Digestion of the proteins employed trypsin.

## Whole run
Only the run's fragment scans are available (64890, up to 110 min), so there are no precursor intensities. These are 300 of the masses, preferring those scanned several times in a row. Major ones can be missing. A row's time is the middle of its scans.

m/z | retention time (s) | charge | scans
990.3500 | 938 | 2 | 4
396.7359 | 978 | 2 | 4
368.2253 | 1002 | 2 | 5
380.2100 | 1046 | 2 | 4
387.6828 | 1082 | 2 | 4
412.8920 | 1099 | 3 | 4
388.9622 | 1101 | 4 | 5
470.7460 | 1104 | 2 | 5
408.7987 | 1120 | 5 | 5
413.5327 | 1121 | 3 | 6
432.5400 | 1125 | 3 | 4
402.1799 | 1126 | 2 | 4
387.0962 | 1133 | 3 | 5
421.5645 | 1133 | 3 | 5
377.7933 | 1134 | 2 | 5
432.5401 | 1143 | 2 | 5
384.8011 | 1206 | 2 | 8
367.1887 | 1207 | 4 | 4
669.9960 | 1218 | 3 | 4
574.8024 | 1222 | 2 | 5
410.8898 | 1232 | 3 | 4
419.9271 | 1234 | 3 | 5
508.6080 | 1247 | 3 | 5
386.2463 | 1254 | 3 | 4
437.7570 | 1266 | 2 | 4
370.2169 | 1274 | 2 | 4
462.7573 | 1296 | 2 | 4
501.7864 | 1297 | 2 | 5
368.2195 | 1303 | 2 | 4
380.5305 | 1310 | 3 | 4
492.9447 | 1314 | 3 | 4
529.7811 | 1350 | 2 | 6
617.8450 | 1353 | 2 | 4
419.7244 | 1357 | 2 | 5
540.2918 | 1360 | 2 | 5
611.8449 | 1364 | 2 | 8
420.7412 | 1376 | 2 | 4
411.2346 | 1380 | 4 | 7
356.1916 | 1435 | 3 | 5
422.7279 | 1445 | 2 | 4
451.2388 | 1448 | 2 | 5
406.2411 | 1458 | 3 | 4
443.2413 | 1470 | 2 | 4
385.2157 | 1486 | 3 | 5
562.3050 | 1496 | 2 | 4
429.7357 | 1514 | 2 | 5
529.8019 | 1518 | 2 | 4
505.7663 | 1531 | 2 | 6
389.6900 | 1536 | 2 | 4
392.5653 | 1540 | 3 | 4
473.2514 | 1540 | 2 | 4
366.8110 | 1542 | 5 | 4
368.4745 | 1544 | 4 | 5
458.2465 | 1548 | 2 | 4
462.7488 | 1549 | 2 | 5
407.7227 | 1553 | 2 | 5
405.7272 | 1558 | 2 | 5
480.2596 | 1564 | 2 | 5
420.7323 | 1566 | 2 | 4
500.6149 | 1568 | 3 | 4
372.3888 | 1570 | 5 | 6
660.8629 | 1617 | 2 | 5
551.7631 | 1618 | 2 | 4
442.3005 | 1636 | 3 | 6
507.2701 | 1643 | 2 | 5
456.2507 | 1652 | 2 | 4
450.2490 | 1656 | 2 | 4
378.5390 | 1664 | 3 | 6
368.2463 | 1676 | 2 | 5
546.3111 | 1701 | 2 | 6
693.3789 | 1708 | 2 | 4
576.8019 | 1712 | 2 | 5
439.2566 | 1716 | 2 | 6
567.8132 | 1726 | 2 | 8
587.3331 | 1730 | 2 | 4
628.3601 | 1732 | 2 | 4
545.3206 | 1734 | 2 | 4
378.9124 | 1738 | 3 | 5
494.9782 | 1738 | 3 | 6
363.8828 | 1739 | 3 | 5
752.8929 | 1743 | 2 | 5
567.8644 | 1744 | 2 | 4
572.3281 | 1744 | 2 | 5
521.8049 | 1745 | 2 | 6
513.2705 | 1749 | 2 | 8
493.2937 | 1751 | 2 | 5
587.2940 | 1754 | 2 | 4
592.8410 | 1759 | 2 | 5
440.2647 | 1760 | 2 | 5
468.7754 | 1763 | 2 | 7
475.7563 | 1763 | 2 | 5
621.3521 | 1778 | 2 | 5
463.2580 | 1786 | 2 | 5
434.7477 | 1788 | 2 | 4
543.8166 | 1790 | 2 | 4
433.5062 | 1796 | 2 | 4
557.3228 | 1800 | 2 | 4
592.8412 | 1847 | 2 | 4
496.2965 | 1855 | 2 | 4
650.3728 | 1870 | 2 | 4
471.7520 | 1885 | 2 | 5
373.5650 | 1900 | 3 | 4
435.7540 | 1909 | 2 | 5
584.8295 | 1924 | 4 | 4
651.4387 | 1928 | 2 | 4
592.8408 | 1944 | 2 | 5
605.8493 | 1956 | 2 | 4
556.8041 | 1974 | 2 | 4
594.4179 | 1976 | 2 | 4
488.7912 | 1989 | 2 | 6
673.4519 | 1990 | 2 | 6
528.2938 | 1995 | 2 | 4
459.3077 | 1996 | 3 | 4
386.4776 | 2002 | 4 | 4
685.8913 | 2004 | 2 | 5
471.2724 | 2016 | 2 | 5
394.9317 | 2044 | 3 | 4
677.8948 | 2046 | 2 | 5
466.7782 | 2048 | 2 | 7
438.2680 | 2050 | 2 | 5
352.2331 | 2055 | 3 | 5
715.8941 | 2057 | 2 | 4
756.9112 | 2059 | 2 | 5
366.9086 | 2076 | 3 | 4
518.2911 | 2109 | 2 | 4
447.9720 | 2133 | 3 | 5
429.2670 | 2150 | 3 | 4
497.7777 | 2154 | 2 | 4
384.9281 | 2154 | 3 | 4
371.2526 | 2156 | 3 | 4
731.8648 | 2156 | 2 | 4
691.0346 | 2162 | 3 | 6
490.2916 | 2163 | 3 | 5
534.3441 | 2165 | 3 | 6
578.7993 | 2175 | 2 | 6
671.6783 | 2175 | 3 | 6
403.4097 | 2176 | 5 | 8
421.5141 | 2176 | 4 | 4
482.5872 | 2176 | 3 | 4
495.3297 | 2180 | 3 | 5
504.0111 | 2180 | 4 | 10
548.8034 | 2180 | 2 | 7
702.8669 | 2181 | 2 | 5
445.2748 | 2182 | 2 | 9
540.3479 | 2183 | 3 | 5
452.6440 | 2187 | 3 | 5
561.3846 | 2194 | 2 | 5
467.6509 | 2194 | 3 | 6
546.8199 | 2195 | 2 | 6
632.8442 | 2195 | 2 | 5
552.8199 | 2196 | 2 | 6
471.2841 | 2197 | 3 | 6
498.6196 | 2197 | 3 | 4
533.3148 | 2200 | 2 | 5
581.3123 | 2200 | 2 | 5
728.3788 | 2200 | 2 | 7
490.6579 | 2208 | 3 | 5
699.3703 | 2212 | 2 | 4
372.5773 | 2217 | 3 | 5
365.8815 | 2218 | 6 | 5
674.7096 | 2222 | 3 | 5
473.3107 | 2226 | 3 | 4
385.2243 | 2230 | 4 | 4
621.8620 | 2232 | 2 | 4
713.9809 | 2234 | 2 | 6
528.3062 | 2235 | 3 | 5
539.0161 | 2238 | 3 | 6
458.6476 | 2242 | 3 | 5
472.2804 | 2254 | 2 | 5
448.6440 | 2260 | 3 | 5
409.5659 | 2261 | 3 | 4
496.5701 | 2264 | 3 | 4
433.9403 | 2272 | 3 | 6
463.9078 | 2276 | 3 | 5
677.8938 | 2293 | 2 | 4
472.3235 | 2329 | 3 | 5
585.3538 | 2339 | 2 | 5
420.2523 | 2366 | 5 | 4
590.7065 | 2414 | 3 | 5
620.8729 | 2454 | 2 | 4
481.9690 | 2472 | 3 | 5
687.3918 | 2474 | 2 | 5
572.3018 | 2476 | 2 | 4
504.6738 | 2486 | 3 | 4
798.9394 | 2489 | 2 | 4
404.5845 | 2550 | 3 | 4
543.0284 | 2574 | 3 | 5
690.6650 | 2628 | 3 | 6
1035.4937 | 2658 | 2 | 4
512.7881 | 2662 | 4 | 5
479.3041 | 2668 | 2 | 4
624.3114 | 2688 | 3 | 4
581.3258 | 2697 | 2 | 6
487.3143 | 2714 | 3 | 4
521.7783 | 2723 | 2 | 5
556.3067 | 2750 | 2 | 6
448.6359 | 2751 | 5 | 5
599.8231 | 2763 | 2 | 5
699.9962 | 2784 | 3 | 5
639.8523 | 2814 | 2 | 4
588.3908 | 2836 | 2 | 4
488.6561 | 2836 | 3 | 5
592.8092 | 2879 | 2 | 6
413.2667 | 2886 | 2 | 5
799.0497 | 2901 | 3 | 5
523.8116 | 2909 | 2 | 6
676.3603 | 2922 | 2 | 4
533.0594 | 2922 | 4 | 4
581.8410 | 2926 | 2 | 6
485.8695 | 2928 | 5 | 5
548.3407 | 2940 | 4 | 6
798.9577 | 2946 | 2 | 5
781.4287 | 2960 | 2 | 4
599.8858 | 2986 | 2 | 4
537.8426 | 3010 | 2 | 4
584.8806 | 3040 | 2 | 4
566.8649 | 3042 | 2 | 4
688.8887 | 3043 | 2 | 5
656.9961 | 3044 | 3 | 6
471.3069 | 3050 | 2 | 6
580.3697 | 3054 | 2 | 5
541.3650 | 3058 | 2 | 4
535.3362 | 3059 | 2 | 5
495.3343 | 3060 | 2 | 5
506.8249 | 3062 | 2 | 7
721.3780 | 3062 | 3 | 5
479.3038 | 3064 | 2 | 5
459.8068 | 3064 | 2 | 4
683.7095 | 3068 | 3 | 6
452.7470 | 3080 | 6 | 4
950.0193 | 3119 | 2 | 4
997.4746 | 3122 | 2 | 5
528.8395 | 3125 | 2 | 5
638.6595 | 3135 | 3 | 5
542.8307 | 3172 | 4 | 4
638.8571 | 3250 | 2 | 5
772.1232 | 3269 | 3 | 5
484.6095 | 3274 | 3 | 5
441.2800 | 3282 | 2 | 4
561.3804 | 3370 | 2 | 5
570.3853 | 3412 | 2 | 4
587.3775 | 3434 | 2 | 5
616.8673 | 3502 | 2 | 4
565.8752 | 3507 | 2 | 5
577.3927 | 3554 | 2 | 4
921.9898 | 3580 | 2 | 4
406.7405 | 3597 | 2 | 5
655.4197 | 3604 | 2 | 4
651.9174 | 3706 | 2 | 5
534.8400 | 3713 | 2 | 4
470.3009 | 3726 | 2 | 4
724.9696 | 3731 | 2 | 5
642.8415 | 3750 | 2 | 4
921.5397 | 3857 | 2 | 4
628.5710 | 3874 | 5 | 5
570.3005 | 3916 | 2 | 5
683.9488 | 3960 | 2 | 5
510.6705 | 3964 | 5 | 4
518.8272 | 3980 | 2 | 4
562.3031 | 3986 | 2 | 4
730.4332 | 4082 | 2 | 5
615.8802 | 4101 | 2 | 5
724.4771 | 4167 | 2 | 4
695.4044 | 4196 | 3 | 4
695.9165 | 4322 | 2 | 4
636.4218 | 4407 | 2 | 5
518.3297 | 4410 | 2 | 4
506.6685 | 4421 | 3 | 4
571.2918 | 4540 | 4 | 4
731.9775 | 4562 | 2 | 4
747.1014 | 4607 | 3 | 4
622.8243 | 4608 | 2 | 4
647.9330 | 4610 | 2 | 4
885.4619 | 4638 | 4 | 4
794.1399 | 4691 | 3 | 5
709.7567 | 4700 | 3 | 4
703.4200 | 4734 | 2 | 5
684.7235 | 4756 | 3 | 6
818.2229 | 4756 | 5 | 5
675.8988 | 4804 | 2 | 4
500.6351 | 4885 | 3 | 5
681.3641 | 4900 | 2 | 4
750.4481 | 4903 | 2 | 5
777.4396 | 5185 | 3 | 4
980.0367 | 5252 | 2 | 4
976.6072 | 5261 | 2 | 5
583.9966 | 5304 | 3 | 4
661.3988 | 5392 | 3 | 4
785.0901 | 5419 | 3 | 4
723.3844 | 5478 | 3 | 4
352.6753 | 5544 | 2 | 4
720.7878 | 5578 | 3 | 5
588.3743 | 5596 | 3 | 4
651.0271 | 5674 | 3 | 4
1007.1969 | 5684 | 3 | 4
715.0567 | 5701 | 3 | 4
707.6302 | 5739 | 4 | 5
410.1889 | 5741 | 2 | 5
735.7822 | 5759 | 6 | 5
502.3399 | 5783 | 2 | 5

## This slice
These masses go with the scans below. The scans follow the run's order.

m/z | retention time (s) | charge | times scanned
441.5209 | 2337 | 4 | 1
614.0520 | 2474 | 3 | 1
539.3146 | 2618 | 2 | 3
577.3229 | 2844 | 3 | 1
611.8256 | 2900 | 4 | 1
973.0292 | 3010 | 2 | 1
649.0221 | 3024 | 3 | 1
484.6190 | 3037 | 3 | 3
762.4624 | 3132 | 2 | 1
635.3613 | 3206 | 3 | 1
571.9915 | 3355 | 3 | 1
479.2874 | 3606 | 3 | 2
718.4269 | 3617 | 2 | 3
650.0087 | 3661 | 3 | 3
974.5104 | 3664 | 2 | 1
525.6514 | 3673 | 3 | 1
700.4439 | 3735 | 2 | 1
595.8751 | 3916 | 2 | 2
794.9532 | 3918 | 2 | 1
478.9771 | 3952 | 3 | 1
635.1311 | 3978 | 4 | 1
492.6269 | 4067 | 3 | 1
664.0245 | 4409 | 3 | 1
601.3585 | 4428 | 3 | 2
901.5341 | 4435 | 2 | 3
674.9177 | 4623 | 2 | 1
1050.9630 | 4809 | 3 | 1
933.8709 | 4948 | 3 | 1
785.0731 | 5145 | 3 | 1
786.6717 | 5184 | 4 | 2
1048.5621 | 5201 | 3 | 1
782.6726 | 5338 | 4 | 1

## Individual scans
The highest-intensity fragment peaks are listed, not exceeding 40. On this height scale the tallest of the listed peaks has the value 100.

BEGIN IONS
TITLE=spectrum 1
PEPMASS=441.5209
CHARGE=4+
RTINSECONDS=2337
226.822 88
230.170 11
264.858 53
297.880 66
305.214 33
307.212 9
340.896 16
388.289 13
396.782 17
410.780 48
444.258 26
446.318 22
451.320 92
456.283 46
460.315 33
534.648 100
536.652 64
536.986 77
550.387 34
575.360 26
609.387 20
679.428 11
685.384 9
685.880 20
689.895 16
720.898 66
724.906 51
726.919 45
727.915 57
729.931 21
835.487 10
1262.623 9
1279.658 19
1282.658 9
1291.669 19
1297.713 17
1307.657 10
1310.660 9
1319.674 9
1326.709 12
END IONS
Annotation: none
Proposed sequence: no confident match

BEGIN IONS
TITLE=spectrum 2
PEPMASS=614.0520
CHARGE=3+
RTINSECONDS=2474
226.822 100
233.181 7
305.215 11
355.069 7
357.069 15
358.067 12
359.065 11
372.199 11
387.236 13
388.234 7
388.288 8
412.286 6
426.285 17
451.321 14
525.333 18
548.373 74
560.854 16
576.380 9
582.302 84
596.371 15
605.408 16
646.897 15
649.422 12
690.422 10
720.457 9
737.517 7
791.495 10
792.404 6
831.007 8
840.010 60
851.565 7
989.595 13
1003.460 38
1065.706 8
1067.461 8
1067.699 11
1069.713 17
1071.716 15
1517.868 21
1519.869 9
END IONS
Annotation: 305.215 = cleaved tag | 426.285 = b2^2 | 451.321 = y1 | 525.333 = b4^2 | 548.373 = y2 | 560.854 = b5^2 | 596.371 = b6^2 | 646.897 = b7^2 | 649.422 = y3 | 720.457 = y4 | 737.517 = b1 | 791.495 = y5 | 851.565 = b2 | 989.595 = y7
Proposed sequence: (+304.21)-K(+304.21)NPTAATPK(+304.21)
Confidence: very strong

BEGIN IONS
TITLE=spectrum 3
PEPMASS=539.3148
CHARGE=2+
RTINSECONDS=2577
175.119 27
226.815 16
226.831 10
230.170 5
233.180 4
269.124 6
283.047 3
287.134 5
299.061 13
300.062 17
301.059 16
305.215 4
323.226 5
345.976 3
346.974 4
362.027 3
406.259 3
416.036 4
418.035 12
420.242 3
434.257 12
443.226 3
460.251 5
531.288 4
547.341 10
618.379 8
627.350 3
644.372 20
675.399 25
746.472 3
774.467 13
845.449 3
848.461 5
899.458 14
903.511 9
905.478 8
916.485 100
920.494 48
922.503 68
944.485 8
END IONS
Annotation: 175.119 = y1 | 287.134 = y2-NH3 | 305.215 = cleaved tag | 406.259 = a1 | 434.257 = b1 | 443.226 = y4-NH3 | 460.251 = y4 | 531.288 = y5 | 547.341 = b2 | 618.379 = b3 | 627.350 = y6-NH3 | 644.372 = y6 | 675.399 = b4 | 746.472 = a5 | 774.467 = b5 | 903.511 = b6
Proposed sequence: (+304.21)-ELAGVER
Confidence: very strong

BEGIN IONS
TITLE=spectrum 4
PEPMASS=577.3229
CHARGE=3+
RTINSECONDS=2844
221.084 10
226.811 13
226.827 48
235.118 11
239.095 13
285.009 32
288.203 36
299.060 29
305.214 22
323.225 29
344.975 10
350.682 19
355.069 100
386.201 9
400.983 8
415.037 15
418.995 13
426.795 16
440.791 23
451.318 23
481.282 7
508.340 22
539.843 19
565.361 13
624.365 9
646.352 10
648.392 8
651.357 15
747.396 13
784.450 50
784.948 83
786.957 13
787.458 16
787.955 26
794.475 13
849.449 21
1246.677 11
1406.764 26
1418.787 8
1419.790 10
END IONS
Annotation: 305.214 = cleaved tag | 451.318 = y1 | 508.340 = y2 | 565.361 = y3 | 624.365 = b3 | 794.475 = b5
Proposed sequence: (+304.21)-ATFIGHSM(+15.99)GGK(+304.21)
Confidence: strong

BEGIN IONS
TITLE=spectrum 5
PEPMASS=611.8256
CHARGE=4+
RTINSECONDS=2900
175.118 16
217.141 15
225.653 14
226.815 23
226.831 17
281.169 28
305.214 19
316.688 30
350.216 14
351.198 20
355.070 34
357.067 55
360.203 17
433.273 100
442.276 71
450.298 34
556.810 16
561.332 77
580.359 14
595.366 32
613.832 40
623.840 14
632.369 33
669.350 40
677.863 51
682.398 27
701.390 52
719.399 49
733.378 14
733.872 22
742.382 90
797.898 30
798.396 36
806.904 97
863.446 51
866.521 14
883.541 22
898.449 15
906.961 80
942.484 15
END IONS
Annotation: 175.118 = y1 | 305.214 = cleaved tag | 350.216 = y6^2 | 433.273 = b1 | 442.276 = y8^2 | 556.810 = y10^2 | 561.332 = b2 | 595.366 = y5-NH3 | 613.832 = y11^2 | 632.369 = b3 | 669.350 = y12-NH3^2 | 677.863 = y12^2 | 682.398 = y6-NH3 | 701.390 = b4-H2O | 719.399 = b4 | 733.378 = y13-H2O^2 | 733.872 = y13-NH3^2 | 742.382 = y13^2 | 797.898 = y14-H2O^2 | 798.396 = y14-NH3^2 | 806.904 = y14^2 | 863.446 = y15^2 | 866.521 = y8-NH3 | 883.541 = y8 | 898.449 = y16-NH3^2 | 906.961 = y16^2 | 942.484 = y17^2
Proposed sequence: (+304.21)-QQASLEEQNNDALSPAIRR
Confidence: very strong

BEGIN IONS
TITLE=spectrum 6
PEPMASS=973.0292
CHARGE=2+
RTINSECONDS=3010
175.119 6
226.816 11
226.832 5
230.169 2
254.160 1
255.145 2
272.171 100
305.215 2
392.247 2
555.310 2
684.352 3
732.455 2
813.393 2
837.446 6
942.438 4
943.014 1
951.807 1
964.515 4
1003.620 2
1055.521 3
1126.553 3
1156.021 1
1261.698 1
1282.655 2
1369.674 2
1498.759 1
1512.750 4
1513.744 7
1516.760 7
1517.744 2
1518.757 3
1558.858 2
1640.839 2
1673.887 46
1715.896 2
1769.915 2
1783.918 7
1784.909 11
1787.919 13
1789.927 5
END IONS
Annotation: 175.119 = y1 | 254.160 = y2-H2O | 255.145 = y2-NH3 | 272.171 = y2 | 305.215 = cleaved tag | 392.247 = b1 | 555.310 = b2 | 684.352 = b3 | 732.455 = int(LAK(+304.21)D) | 813.393 = b4 | 837.446 = b9^2 | 942.438 = b5 | 964.515 = prec-NH3^2 | 1003.620 = y6 | 1055.521 = b6 | 1126.553 = b7 | 1261.698 = y8 | 1558.858 = b8 | 1673.887 = b9
Proposed sequence: (+304.21)-SYEEELAK(+304.21)DPR
Confidence: very strong

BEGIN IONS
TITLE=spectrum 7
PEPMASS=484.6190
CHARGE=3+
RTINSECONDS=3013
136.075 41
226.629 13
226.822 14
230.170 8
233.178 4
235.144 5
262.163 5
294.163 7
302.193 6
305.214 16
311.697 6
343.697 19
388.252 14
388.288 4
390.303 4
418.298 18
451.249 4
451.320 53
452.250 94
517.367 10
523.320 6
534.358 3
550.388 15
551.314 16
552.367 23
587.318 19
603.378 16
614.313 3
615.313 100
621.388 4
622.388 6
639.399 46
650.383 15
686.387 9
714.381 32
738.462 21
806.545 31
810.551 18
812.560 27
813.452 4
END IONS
Annotation: 136.075 = Y immonium | 305.214 = cleaved tag | 451.320 = y1 | 452.250 = b1 | 534.358 = y2-H2O | 551.314 = b2-CH4SO | 552.367 = y2 | 587.318 = a2 | 615.313 = b2 | 621.388 = y3-H2O | 639.399 = y3 | 650.383 = b3-CH4SO | 686.387 = a3 | 714.381 = b3 | 738.462 = y4 | 813.452 = b4
Proposed sequence: (+304.21)-M(+15.99)YVVSTK(+304.21)
Confidence: very strong

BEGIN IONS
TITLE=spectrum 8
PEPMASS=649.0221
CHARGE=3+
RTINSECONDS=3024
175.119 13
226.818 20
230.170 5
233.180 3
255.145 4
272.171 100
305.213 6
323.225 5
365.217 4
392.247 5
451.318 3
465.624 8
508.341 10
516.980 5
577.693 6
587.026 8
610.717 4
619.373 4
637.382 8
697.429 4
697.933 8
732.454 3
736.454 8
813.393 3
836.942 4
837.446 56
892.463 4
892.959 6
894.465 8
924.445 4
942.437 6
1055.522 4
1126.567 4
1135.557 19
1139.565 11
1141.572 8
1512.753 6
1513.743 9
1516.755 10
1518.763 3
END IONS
Same neutral mass as scan 6, at another charge and at about the same time. Shared peaks include that scan's b1, b4, b5, b6, b7, b9^2, y1 and y2.
Annotation: 175.119 = y1 | 255.145 = y2-NH3 | 272.171 = y2 | 305.213 = cleaved tag | 392.247 = b1 | 619.373 = int(AK(+304.21)D) | 732.454 = int(LAK(+304.21)D) | 813.393 = b4 | 837.446 = b9^2 | 942.437 = b5 | 1055.522 = b6 | 1126.567 = b7
Proposed sequence: (+304.21)-SYEEELAK(+304.21)DPR
Confidence: very strong

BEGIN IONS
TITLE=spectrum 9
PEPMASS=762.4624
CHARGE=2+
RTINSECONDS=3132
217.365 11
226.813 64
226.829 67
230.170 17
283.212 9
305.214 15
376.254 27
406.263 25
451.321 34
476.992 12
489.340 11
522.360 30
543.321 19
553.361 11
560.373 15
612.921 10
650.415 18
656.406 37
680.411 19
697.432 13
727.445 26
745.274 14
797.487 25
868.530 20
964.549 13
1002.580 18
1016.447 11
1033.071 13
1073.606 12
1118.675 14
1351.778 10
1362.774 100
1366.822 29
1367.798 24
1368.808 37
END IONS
Annotation: 305.214 = cleaved tag | 406.263 = b1 | 451.321 = y1 | 522.360 = y2 | 543.321 = b2 | 650.415 = y3 | 656.406 = b3 | 727.445 = b4 | 797.487 = y4 | 868.530 = y5 | 1002.580 = b6 | 1073.606 = b7 | 1118.675 = y7
Proposed sequence: (+304.21)-THLAFQAK(+304.21)
Confidence: very strong

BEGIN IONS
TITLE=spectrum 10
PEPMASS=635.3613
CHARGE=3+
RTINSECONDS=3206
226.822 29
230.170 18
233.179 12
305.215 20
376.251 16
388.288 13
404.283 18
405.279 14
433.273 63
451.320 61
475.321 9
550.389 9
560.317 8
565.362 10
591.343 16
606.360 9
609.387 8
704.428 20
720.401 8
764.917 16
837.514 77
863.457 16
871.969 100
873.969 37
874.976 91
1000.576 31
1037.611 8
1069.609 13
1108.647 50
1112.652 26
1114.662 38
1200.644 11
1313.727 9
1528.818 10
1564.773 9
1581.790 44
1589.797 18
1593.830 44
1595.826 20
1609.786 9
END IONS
Annotation: 305.215 = cleaved tag | 376.251 = b1 | 405.279 = a2 | 433.273 = b2 | 591.343 = b4 | 704.428 = b5 | 764.917 = y11^2 | 1069.609 = y6 | 1200.644 = y7 | 1313.727 = y8 | 1528.818 = y11
Proposed sequence: (+304.21)-AGGTIMFSNNK(+304.21)R
Confidence: strong

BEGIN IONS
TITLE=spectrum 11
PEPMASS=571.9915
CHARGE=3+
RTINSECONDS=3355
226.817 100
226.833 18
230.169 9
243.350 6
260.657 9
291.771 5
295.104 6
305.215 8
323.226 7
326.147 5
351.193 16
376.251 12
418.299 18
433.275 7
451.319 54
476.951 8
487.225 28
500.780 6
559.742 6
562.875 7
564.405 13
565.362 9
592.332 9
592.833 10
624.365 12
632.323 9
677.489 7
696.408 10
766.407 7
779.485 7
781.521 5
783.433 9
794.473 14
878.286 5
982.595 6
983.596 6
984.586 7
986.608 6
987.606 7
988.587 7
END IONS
Relative to scan 4, this peptide measures about 15.99 Da lighter. Shared peaks include scan 4's b3, b5, y1 and y3.
Annotation: 305.215 = cleaved tag | 376.251 = b1 | 451.319 = y1 | 500.780 = b7-H2O^2 | 565.362 = y3 | 624.365 = b3 | 632.323 = b10^2 | 696.408 = y4 | 766.407 = y5-NH3 | 783.433 = y5 | 794.473 = b5
Proposed sequence: (+304.21)-ATFIGHSMGGK(+304.21)
Confidence: very strong

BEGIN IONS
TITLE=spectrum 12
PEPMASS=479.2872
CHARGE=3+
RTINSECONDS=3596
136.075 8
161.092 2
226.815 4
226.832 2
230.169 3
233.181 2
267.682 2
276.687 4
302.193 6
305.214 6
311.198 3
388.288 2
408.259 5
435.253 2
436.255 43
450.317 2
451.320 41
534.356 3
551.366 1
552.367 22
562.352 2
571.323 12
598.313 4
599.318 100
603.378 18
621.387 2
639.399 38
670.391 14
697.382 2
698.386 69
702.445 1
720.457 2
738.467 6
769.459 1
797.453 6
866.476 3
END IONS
Compared with scan 7, this peptide measures about 16.00 Da lighter. Shared peaks include scan 7's y1, y2, y3 and y4. Moved by the same mass: scan 7's b1 to 436.255, b2 to 599.318, b3 to 698.386, b4 to 797.453.
Annotation: 136.075 = Y immonium | 267.682 = y2-H2O^2 | 276.687 = y2^2 | 305.214 = cleaved tag | 311.198 = y3-H2O^2 | 408.259 = a1 | 436.255 = b1 | 451.320 = y1 | 534.356 = y2-H2O | 552.367 = y2 | 571.323 = a2 | 599.318 = b2 | 621.387 = y3-H2O | 639.399 = y3 | 670.391 = a3 | 698.386 = b3 | 720.457 = y4-H2O | 738.467 = y4 | 769.459 = a4 | 797.453 = b4 | 866.476 = b5-H2O
Proposed sequence: (+304.21)-MYVVSTK(+304.21)
Confidence: very strong

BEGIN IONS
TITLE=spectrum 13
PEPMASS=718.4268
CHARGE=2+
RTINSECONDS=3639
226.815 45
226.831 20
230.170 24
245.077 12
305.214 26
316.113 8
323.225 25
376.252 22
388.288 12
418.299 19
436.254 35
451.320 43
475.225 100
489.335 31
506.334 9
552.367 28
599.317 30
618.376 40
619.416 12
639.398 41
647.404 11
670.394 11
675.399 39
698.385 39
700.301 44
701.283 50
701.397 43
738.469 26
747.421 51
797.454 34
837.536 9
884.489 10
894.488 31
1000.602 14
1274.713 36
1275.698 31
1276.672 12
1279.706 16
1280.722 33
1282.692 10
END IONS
The same neutral mass as scan 12, in a different charge state. Recurring here: scan 12's b1, b2, b3, b4, y1, y2, y3 and y4.
Annotation: 305.214 = cleaved tag | 436.254 = b1 | 451.320 = y1 | 552.367 = y2 | 599.317 = b2 | 639.398 = y3 | 670.394 = a3 | 698.385 = b3 | 738.469 = y4 | 797.454 = b4 | 837.536 = y5 | 884.489 = b5 | 1000.602 = y6
Proposed sequence: (+304.21)-MYVVSTK(+304.21)
Confidence: very strong

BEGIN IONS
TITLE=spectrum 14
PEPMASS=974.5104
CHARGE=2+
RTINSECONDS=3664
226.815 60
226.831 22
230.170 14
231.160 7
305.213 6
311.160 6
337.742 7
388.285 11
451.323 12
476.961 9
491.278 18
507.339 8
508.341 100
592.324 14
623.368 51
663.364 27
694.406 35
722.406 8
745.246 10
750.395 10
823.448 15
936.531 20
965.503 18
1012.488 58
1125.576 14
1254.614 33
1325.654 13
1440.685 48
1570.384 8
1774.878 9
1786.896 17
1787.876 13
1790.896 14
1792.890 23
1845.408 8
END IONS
Annotation: 305.213 = cleaved tag | 451.323 = y1 | 491.278 = b2 | 508.341 = y2 | 592.324 = b3 | 623.368 = y3 | 663.364 = b4 | 694.406 = y4 | 750.395 = b5 | 823.448 = y5 | 936.531 = y6 | 965.503 = prec-H2O^2 | 1012.488 = b7 | 1125.576 = b8 | 1254.614 = b9 | 1325.654 = b10 | 1440.685 = b11
Proposed sequence: (+304.21)-GETASFDIEAN(+0.98)GK(+304.21)
Confidence: very strong

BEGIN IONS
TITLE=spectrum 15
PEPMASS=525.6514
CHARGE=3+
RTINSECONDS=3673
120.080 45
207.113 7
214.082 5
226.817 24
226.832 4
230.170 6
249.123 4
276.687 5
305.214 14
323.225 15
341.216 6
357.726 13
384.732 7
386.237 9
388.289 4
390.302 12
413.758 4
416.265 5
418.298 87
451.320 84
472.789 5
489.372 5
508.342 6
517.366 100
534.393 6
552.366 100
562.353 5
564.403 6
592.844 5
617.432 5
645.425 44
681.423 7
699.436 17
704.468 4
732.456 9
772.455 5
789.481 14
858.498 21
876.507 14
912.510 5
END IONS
Annotation: 120.080 = F immonium | 249.123 = int(FT) | 276.687 = y2^2 | 305.214 = cleaved tag | 341.216 = y3-H2O^2 | 384.732 = y4-H2O^2 | 390.302 = a1 | 418.298 = b1 | 451.320 = y1 | 489.372 = a2 | 517.366 = b2 | 552.366 = y2 | 617.432 = a3 | 645.425 = b3 | 681.423 = y3-H2O | 699.436 = y3 | 732.456 = b4 | 772.455 = b5-NH3 | 789.481 = b5 | 858.498 = b6-H2O | 876.507 = b6 | 912.510 = y6-H2O
Proposed sequence: (+304.21)-LVQSGSFTK(+304.21)
Confidence: very strong

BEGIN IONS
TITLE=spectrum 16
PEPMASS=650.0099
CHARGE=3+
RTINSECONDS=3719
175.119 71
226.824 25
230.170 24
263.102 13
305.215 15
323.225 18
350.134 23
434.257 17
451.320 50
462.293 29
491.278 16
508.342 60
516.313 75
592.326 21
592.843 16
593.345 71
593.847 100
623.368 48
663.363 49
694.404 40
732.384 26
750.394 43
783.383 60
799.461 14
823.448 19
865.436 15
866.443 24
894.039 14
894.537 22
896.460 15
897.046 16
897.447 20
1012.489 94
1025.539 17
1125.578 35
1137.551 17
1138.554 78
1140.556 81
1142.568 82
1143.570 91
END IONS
The same neutral mass as scan 14, in a different charge state. The peaks in common include that scan's b5, b7, b8, y1, y2, y3, y4 and y5.
Annotation: 305.215 = cleaved tag | 350.134 = int(SFD) | 451.320 = y1 | 491.278 = b2 | 508.342 = y2 | 592.326 = b3 | 623.368 = y3 | 663.363 = b4 | 694.404 = y4 | 732.384 = b5-H2O | 750.394 = b5 | 823.448 = y5 | 1012.489 = b7 | 1125.578 = b8
Proposed sequence: (+304.21)-GETASFDIEAN(+0.98)GK(+304.21)
Confidence: very strong

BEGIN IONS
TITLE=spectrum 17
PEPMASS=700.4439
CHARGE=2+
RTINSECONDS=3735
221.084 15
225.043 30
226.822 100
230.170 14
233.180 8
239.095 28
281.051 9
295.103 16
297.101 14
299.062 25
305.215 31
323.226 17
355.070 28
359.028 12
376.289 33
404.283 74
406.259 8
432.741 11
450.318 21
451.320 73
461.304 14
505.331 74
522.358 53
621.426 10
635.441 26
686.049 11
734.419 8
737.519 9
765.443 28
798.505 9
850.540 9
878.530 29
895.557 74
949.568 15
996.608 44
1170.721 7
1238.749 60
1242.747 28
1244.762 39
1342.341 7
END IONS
Annotation: 305.215 = cleaved tag | 376.289 = a1 | 404.283 = b1 | 451.320 = y1 | 505.331 = b2 | 522.358 = y2 | 635.441 = y3 | 765.443 = b4 | 798.505 = y4 | 850.540 = a5 | 878.530 = b5 | 895.557 = y5 | 949.568 = b6 | 996.608 = y6
Proposed sequence: (+304.21)-VTPYIAK(+304.21)
Confidence: very strong

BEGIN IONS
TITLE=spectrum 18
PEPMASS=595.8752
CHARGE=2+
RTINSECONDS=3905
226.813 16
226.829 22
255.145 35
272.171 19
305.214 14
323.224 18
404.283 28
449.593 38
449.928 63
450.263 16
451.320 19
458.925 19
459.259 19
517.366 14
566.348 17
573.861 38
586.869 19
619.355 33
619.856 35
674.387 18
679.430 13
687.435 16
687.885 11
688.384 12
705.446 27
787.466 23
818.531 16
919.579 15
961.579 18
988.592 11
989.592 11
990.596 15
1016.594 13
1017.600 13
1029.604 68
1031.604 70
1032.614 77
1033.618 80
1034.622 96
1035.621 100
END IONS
Annotation: 255.145 = y2-NH3 | 272.171 = y2 | 305.214 = cleaved tag | 404.283 = b1 | 517.366 = b2 | 586.869 = prec-H2O^2 | 674.387 = y6 | 687.435 = b4-H2O | 705.446 = b4 | 787.466 = y7 | 818.531 = b5 | 919.579 = b6
Proposed sequence: (+304.21)-VLSTLTPR
Confidence: very strong

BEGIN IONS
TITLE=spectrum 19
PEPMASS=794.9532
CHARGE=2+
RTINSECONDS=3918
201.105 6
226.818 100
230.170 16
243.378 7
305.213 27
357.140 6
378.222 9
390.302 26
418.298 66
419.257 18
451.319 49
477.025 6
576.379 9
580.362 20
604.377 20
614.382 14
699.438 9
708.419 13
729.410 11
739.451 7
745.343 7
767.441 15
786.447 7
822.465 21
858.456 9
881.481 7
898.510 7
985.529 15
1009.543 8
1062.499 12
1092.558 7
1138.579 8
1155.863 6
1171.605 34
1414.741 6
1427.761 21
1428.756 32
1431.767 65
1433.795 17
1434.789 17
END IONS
Annotation: 305.213 = cleaved tag | 390.302 = a1 | 418.298 = b1 | 451.319 = y1 | 576.379 = a2 | 580.362 = y2 | 604.377 = b2 | 708.419 = y3 | 739.451 = a3 | 767.441 = b3 | 822.465 = y4 | 881.481 = b4 | 985.529 = y5 | 1009.543 = b5 | 1138.579 = b6 | 1171.605 = y6
Proposed sequence: (+304.21)-LWYNQEK(+304.21)
Confidence: very strong

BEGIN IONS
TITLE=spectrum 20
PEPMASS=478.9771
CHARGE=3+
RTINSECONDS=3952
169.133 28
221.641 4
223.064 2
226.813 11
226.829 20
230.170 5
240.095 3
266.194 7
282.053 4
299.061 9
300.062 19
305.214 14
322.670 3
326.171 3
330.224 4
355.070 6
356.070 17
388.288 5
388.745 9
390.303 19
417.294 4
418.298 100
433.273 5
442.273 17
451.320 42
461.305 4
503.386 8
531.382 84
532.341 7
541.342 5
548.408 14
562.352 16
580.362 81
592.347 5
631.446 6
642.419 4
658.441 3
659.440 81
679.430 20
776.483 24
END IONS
Annotation: 305.214 = cleaved tag | 326.171 = int(PVE) | 388.745 = y4^2 | 390.303 = a1 | 418.298 = b1 | 451.320 = y1 | 503.386 = a2 | 531.382 = b2 | 562.352 = y2-H2O | 580.362 = y2 | 631.446 = a3 | 642.419 = b3-NH3 | 659.440 = b3 | 679.430 = y3 | 776.483 = y4
Proposed sequence: (+304.21)-LLQPVEK(+304.21)
Confidence: very strong

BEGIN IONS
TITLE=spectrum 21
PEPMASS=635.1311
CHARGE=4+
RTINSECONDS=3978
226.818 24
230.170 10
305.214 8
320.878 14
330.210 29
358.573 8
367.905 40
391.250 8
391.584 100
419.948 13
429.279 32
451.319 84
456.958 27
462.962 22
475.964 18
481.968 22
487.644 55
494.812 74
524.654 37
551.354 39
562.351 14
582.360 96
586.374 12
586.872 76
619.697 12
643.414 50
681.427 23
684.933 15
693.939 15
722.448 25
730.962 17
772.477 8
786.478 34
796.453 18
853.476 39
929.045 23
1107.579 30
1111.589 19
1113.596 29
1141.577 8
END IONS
Annotation: 305.214 = cleaved tag | 330.210 = b4^3 | 367.905 = b5^3 | 391.584 = b6^3 | 429.279 = b7^3 | 451.319 = y1 | 462.962 = b8^3 | 481.968 = b9^3 | 494.812 = b4^2 | 524.654 = b10^3 | 551.354 = b5^2 | 562.351 = b11^3 | 582.360 = y2 | 586.872 = b6^2 | 619.697 = b13^3 | 643.414 = b7^2 | 681.427 = y3 | 684.933 = b8-H2O^2 | 693.939 = b8^2 | 722.448 = b9^2 | 786.478 = b10^2 | 796.453 = y4 | 853.476 = y5 | 929.045 = b13^2
Proposed sequence: (+304.21)-GK(+304.21)GHLALTGQLGDVMK(+304.21)
Confidence: very strong

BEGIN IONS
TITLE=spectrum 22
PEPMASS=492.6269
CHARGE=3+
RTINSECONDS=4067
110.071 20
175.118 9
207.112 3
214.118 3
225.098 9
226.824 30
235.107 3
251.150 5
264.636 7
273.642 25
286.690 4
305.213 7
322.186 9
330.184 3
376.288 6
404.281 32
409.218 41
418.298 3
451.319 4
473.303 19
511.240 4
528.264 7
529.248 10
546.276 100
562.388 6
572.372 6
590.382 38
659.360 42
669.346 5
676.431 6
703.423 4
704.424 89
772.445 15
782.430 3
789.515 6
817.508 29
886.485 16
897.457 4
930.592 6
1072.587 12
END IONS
Annotation: 110.071 = H immonium | 175.118 = y1 | 207.112 = int(SF-CO) | 214.118 = int(VN) | 225.098 = int(HS) | 235.107 = int(SF) | 251.150 = int(IH) | 264.636 = y4-H2O^2 | 273.642 = y4^2 | 305.213 = cleaved tag | 322.186 = y2 | 330.184 = y5^2 | 376.288 = a1 | 404.281 = b1 | 409.218 = y3 | 473.303 = b2-H2O | 528.264 = y4-H2O | 529.248 = y4-NH3 | 546.276 = y4 | 562.388 = a3 | 572.372 = b3-H2O | 590.382 = b3 | 659.360 = y5 | 676.431 = a4 | 704.424 = b4 | 772.445 = y6 | 789.515 = a5 | 817.508 = b5 | 886.485 = y7 | 930.592 = b6 | 1072.587 = y9
Proposed sequence: (+304.21)-VSVNLIHSFR
Confidence: very strong

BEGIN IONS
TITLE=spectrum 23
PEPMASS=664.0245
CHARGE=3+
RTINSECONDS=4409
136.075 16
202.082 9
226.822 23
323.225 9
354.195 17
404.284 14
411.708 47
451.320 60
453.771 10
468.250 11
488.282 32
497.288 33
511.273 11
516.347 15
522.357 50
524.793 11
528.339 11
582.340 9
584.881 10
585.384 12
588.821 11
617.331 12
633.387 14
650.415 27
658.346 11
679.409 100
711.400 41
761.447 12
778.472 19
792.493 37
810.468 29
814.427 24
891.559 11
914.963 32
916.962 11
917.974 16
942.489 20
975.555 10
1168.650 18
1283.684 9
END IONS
Annotation: 354.195 = b3^2 | 411.708 = b4^2 | 468.250 = b5^2 | 511.273 = y4 | 524.793 = b6^2 | 588.821 = b7^2 | 617.331 = b8^2 | 658.346 = prec-NH3^3 | 814.427 = y7 | 942.489 = y8 | 1168.650 = y10 | 1283.684 = y11
Proposed sequence: (+304.21)-RMDDLLQGFVAQHR
Confidence: very strong

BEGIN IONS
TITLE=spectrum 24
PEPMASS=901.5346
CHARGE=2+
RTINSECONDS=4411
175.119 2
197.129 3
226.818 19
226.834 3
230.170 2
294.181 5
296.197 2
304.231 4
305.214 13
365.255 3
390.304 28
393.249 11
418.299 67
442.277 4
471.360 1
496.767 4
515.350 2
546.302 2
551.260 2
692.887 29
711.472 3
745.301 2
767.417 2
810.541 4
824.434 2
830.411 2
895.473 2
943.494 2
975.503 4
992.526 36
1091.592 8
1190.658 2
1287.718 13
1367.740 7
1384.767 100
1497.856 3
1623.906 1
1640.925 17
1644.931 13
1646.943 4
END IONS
Annotation: 175.119 = y1 | 197.129 = int(PV) | 294.181 = int(PPV) | 296.197 = int(PVV) | 305.214 = cleaved tag | 390.304 = a1 | 393.249 = int(PPVV) | 418.299 = b1 | 442.277 = y4 | 496.767 = y10^2 | 515.350 = b2 | 546.302 = y11^2 | 551.260 = int(PAGPNN) | 692.887 = y14^2 | 711.472 = b4 | 767.417 = y7 | 810.541 = b5 | 824.434 = y8 | 895.473 = y9 | 975.503 = y10-NH3 | 992.526 = y10 | 1091.592 = y11 | 1190.658 = y12 | 1287.718 = y13 | 1367.740 = y14-NH3 | 1384.767 = y14
Proposed sequence: (+304.21)-LPPVVPAGPNNPLGR
Confidence: very strong

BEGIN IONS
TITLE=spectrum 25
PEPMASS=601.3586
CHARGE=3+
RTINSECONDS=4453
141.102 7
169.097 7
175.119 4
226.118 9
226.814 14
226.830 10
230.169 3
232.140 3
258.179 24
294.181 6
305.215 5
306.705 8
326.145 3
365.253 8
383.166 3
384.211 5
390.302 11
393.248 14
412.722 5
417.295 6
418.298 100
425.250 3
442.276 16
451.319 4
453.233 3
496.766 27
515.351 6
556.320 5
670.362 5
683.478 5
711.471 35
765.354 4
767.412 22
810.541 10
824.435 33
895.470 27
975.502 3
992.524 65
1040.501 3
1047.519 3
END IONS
The same neutral mass as scan 24, at another charge. Shared peaks include that scan's b5, y1, y4, y7, y8, y9, y10 and y10^2.
Annotation: 141.102 = int(PA-CO) | 169.097 = int(PA) | 175.119 = y1 | 226.118 = int(PAG) | 232.140 = y2 | 294.181 = int(PPV) | 305.215 = cleaved tag | 326.145 = int(PNN) | 383.166 = int(GPNN) | 384.211 = y7^2 | 390.302 = a1 | 393.248 = int(PPVV) | 412.722 = y8^2 | 418.298 = b1 | 425.250 = y4-NH3 | 442.276 = y4 | 496.766 = y10^2 | 515.351 = b2 | 556.320 = y5 | 670.362 = y6 | 683.478 = a4 | 711.471 = b4 | 767.412 = y7 | 810.541 = b5 | 824.435 = y8 | 895.470 = y9 | 975.502 = y10-NH3 | 992.524 = y10
Proposed sequence: (+304.21)-LPPVVPAGPNNPLGR
Confidence: very strong

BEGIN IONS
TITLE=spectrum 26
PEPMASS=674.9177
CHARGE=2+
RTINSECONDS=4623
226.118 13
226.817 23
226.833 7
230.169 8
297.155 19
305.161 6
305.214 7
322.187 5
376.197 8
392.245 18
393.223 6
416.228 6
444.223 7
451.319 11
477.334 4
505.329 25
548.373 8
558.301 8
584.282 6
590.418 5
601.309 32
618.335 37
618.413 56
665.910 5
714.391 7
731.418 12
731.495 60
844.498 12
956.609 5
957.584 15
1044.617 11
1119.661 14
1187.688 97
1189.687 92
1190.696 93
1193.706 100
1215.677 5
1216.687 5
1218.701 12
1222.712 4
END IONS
Annotation: 297.155 = int(PQA) | 305.161 = y2-NH3 | 305.214 = cleaved tag | 322.187 = y2 | 376.197 = y3-NH3 | 392.245 = b1 | 393.223 = y3 | 444.223 = int(PQAF) | 477.334 = a2 | 505.329 = b2 | 590.418 = a3 | 601.309 = y5-NH3 | 618.335 = y5 | 618.413 = b3 | 665.910 = prec-H2O^2 | 714.391 = y6-NH3 | 731.418 = y6 | 731.495 = b4 | 844.498 = y7 | 956.609 = b6 | 957.584 = y8
Proposed sequence: (+304.21)-SIIIPQAFR
Confidence: very strong

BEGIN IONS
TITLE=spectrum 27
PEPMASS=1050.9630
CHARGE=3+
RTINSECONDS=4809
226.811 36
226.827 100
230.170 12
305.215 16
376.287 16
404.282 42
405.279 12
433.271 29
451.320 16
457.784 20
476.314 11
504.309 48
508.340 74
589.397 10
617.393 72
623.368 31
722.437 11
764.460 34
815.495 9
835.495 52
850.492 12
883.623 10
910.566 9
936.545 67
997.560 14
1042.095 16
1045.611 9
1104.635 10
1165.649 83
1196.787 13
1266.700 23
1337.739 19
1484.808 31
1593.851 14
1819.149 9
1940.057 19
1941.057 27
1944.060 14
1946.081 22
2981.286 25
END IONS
Annotation: 305.215 = cleaved tag | 376.287 = a1 | 404.282 = b1 | 451.320 = y1 | 815.495 = b6 | 883.623 = y2 | 1045.611 = b8 | 1196.787 = y5
Proposed sequence: (+304.21)-VPVSGAVMVSTPQNVALVDVK(+304.21)K(+304.21)
Confidence: strong
Another precursor seems to contribute: (+304.21)-QAIFATPAFQVDGK(+304.21), charge 2, m/z 1051.10; its peaks: 504.309 = b2 | 508.340 = y2 | 617.393 = b3 | 623.368 = y3 | 722.437 = y4 | 764.460 = b4 | 835.495 = b5 | 850.492 = y5 | 936.545 = b6 | 997.560 = y6 | 1104.635 = b8 | 1165.649 = y8 | 1266.700 = y9 | 1337.739 = y10 | 1484.808 = y11 | 1593.851 = b12

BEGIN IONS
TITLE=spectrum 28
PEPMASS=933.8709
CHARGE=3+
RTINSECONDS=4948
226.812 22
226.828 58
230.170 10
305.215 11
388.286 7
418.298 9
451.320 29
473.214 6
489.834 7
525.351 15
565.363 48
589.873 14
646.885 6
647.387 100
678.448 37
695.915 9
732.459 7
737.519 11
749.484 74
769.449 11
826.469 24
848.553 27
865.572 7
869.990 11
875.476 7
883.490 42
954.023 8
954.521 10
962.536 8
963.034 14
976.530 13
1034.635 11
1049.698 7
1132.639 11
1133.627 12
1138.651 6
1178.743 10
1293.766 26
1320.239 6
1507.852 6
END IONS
Annotation: 305.215 = cleaved tag | 451.320 = y1 | 473.214 = int(PFNN) | 489.834 = b3^2 | 525.351 = b4^2 | 565.363 = y2 | 589.873 = b5^2 | 647.387 = b6^2 | 678.448 = y3 | 695.915 = b7^2 | 732.459 = y4-NH3 | 737.519 = b1 | 749.484 = y4 | 769.449 = b8^2 | 826.469 = b9^2 | 848.553 = y5 | 865.572 = b2 | 883.490 = b10^2 | 976.530 = b11^2 | 1034.635 = y6 | 1049.698 = b4 | 1178.743 = b5 | 1293.766 = b6
Proposed sequence: (+304.21)-K(+304.21)QLAEDPFNNWVALNK(+304.21)
Confidence: very strong

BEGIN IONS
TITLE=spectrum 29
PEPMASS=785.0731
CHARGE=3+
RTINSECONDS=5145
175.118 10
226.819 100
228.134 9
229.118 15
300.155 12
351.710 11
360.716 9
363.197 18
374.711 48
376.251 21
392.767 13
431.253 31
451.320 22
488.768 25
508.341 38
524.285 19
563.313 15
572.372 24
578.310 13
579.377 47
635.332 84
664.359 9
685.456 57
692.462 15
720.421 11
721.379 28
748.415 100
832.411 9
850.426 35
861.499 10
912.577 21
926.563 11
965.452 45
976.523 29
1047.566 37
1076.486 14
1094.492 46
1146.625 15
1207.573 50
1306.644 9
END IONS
Annotation: 175.118 = y1 | 229.118 = int(LD) | 300.155 = int(LDA) | 363.197 = y3 | 563.313 = y5 | 578.310 = b3 | 635.332 = b4 | 664.359 = y6 | 720.421 = a5 | 721.379 = y7 | 748.415 = b5 | 832.411 = y8-H2O | 850.426 = y8 | 861.499 = b6 | 965.452 = y9 | 976.523 = b7 | 1047.566 = b8 | 1076.486 = y10-H2O | 1094.492 = y10 | 1146.625 = b9 | 1207.573 = y11 | 1306.644 = y12
Proposed sequence: (+304.21)-SADGILDAVLEDEGTTVTSR
Confidence: very strong

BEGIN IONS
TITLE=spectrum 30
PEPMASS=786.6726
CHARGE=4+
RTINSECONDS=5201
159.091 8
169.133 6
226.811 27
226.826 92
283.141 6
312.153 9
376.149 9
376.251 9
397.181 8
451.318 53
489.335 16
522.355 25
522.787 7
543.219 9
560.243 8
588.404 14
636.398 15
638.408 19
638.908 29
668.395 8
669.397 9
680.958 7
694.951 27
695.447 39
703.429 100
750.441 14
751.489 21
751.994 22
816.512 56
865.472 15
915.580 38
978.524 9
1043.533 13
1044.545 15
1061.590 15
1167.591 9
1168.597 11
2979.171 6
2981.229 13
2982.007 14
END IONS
Annotation: 283.141 = int(PQG) | 312.153 = int(PVD) | 376.251 = b1 | 397.181 = int(PQGN) | 451.318 = y1 | 489.335 = b2 | 522.355 = y2 | 522.787 = y7-NH3^2 | 560.243 = int(PQGNY) | 588.404 = b3 | 636.398 = y3 | 703.429 = b4 | 750.441 = y4 | 816.512 = b5 | 865.472 = y5 | 915.580 = b6 | 1061.590 = y7
Proposed sequence: (+304.21)-ALVDIVPQGNYFLM(+15.99)GGSPVDNNAK(+304.21)
Confidence: very strong

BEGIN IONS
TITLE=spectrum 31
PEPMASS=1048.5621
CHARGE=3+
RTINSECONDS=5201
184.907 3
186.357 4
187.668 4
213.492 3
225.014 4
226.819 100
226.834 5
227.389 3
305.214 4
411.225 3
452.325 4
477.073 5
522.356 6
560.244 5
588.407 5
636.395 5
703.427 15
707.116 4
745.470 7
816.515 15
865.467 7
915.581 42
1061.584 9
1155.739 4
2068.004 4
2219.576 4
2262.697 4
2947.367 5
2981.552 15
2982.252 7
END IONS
The same neutral mass as scan 30, in a different charge state and at about the same time. Recurring here: that scan's b3, b4, b5, b6, y2, y3, y5 and y7.
Annotation: 305.214 = cleaved tag | 522.356 = y2 | 560.244 = int(PQGNY) | 588.407 = b3 | 636.395 = y3 | 703.427 = b4 | 816.515 = b5 | 865.467 = y5 | 915.581 = b6 | 1061.584 = y7
Proposed sequence: (+304.21)-ALVDIVPQGNYFLM(+15.99)GGSPVDNNAK(+304.21)
Confidence: strong

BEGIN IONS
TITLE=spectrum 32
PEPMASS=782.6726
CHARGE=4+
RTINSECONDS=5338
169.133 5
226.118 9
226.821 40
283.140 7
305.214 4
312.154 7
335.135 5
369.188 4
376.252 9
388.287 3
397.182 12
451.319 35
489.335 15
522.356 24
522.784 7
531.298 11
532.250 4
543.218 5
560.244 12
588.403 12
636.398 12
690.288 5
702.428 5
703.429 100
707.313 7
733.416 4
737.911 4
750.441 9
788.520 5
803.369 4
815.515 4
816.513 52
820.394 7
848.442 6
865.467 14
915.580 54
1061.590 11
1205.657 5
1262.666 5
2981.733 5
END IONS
Compared with scan 30, this peptide measures about 16.00 Da lighter. Shared peaks include scan 30's b5, b6, y1, y2, y3, y4, y5 and y7.
Annotation: 226.118 = int(PQ) | 283.140 = int(PQG) | 305.214 = cleaved tag | 312.154 = int(PVD) | 335.135 = int(GNY) | 376.252 = b1 | 397.182 = int(PQGN) | 451.319 = y1 | 489.335 = b2 | 522.356 = y2 | 522.784 = y7-NH3^2 | 531.298 = y7^2 | 560.244 = int(PQGNY) | 588.403 = b3 | 636.398 = y3 | 703.429 = b4 | 707.313 = int(PQGNYF) | 733.416 = y4-NH3 | 750.441 = y4 | 788.520 = a5 | 816.513 = b5 | 848.442 = y5-NH3 | 865.467 = y5 | 915.580 = b6 | 1061.590 = y7 | 1262.666 = y10
Proposed sequence: (+304.21)-ALVDIVPQGNYFLMGGSPVDNNAK(+304.21)
Confidence: very strong

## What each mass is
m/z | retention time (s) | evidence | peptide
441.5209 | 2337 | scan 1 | unlabelled
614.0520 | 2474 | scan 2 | (+304.21)-K(+304.21)NPTAATPK(+304.21)
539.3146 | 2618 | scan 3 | (+304.21)-ELAGVER
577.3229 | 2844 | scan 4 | (+304.21)-ATFIGHSM(+15.99)GGK(+304.21)
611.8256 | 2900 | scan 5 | (+304.21)-QQASLEEQNNDALSPAIRR
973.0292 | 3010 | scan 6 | (+304.21)-SYEEELAK(+304.21)DPR
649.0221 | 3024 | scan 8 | (+304.21)-SYEEELAK(+304.21)DPR
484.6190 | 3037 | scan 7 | (+304.21)-M(+15.99)YVVSTK(+304.21)
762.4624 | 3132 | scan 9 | (+304.21)-THLAFQAK(+304.21)
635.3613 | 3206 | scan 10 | (+304.21)-AGGTIMFSNNK(+304.21)R
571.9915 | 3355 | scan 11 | (+304.21)-ATFIGHSMGGK(+304.21)
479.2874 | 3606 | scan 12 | (+304.21)-MYVVSTK(+304.21)
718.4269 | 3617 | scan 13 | (+304.21)-MYVVSTK(+304.21)
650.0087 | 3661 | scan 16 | (+304.21)-GETASFDIEAN(+0.98)GK(+304.21)
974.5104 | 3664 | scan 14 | (+304.21)-GETASFDIEAN(+0.98)GK(+304.21)
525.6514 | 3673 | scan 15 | (+304.21)-LVQSGSFTK(+304.21)
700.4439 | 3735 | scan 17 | (+304.21)-VTPYIAK(+304.21)
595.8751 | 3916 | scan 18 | (+304.21)-VLSTLTPR
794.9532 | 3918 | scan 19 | (+304.21)-LWYNQEK(+304.21)
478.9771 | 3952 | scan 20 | (+304.21)-LLQPVEK(+304.21)
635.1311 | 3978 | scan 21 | (+304.21)-GK(+304.21)GHLALTGQLGDVMK(+304.21)
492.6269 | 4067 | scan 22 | (+304.21)-VSVNLIHSFR
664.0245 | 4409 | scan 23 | (+304.21)-RMDDLLQGFVAQHR
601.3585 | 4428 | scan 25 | (+304.21)-LPPVVPAGPNNPLGR
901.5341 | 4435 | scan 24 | (+304.21)-LPPVVPAGPNNPLGR
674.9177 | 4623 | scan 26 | (+304.21)-SIIIPQAFR
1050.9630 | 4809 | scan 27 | (+304.21)-VPVSGAVMVSTPQNVALVDVK(+304.21)K(+304.21)
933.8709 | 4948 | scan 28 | (+304.21)-K(+304.21)QLAEDPFNNWVALNK(+304.21)
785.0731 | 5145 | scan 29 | (+304.21)-SADGILDAVLEDEGTTVTSR
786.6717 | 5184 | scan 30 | (+304.21)-ALVDIVPQGNYFLM(+15.99)GGSPVDNNAK(+304.21)
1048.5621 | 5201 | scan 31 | (+304.21)-ALVDIVPQGNYFLM(+15.99)GGSPVDNNAK(+304.21)
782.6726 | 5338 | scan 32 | (+304.21)-ALVDIVPQGNYFLMGGSPVDNNAK(+304.21)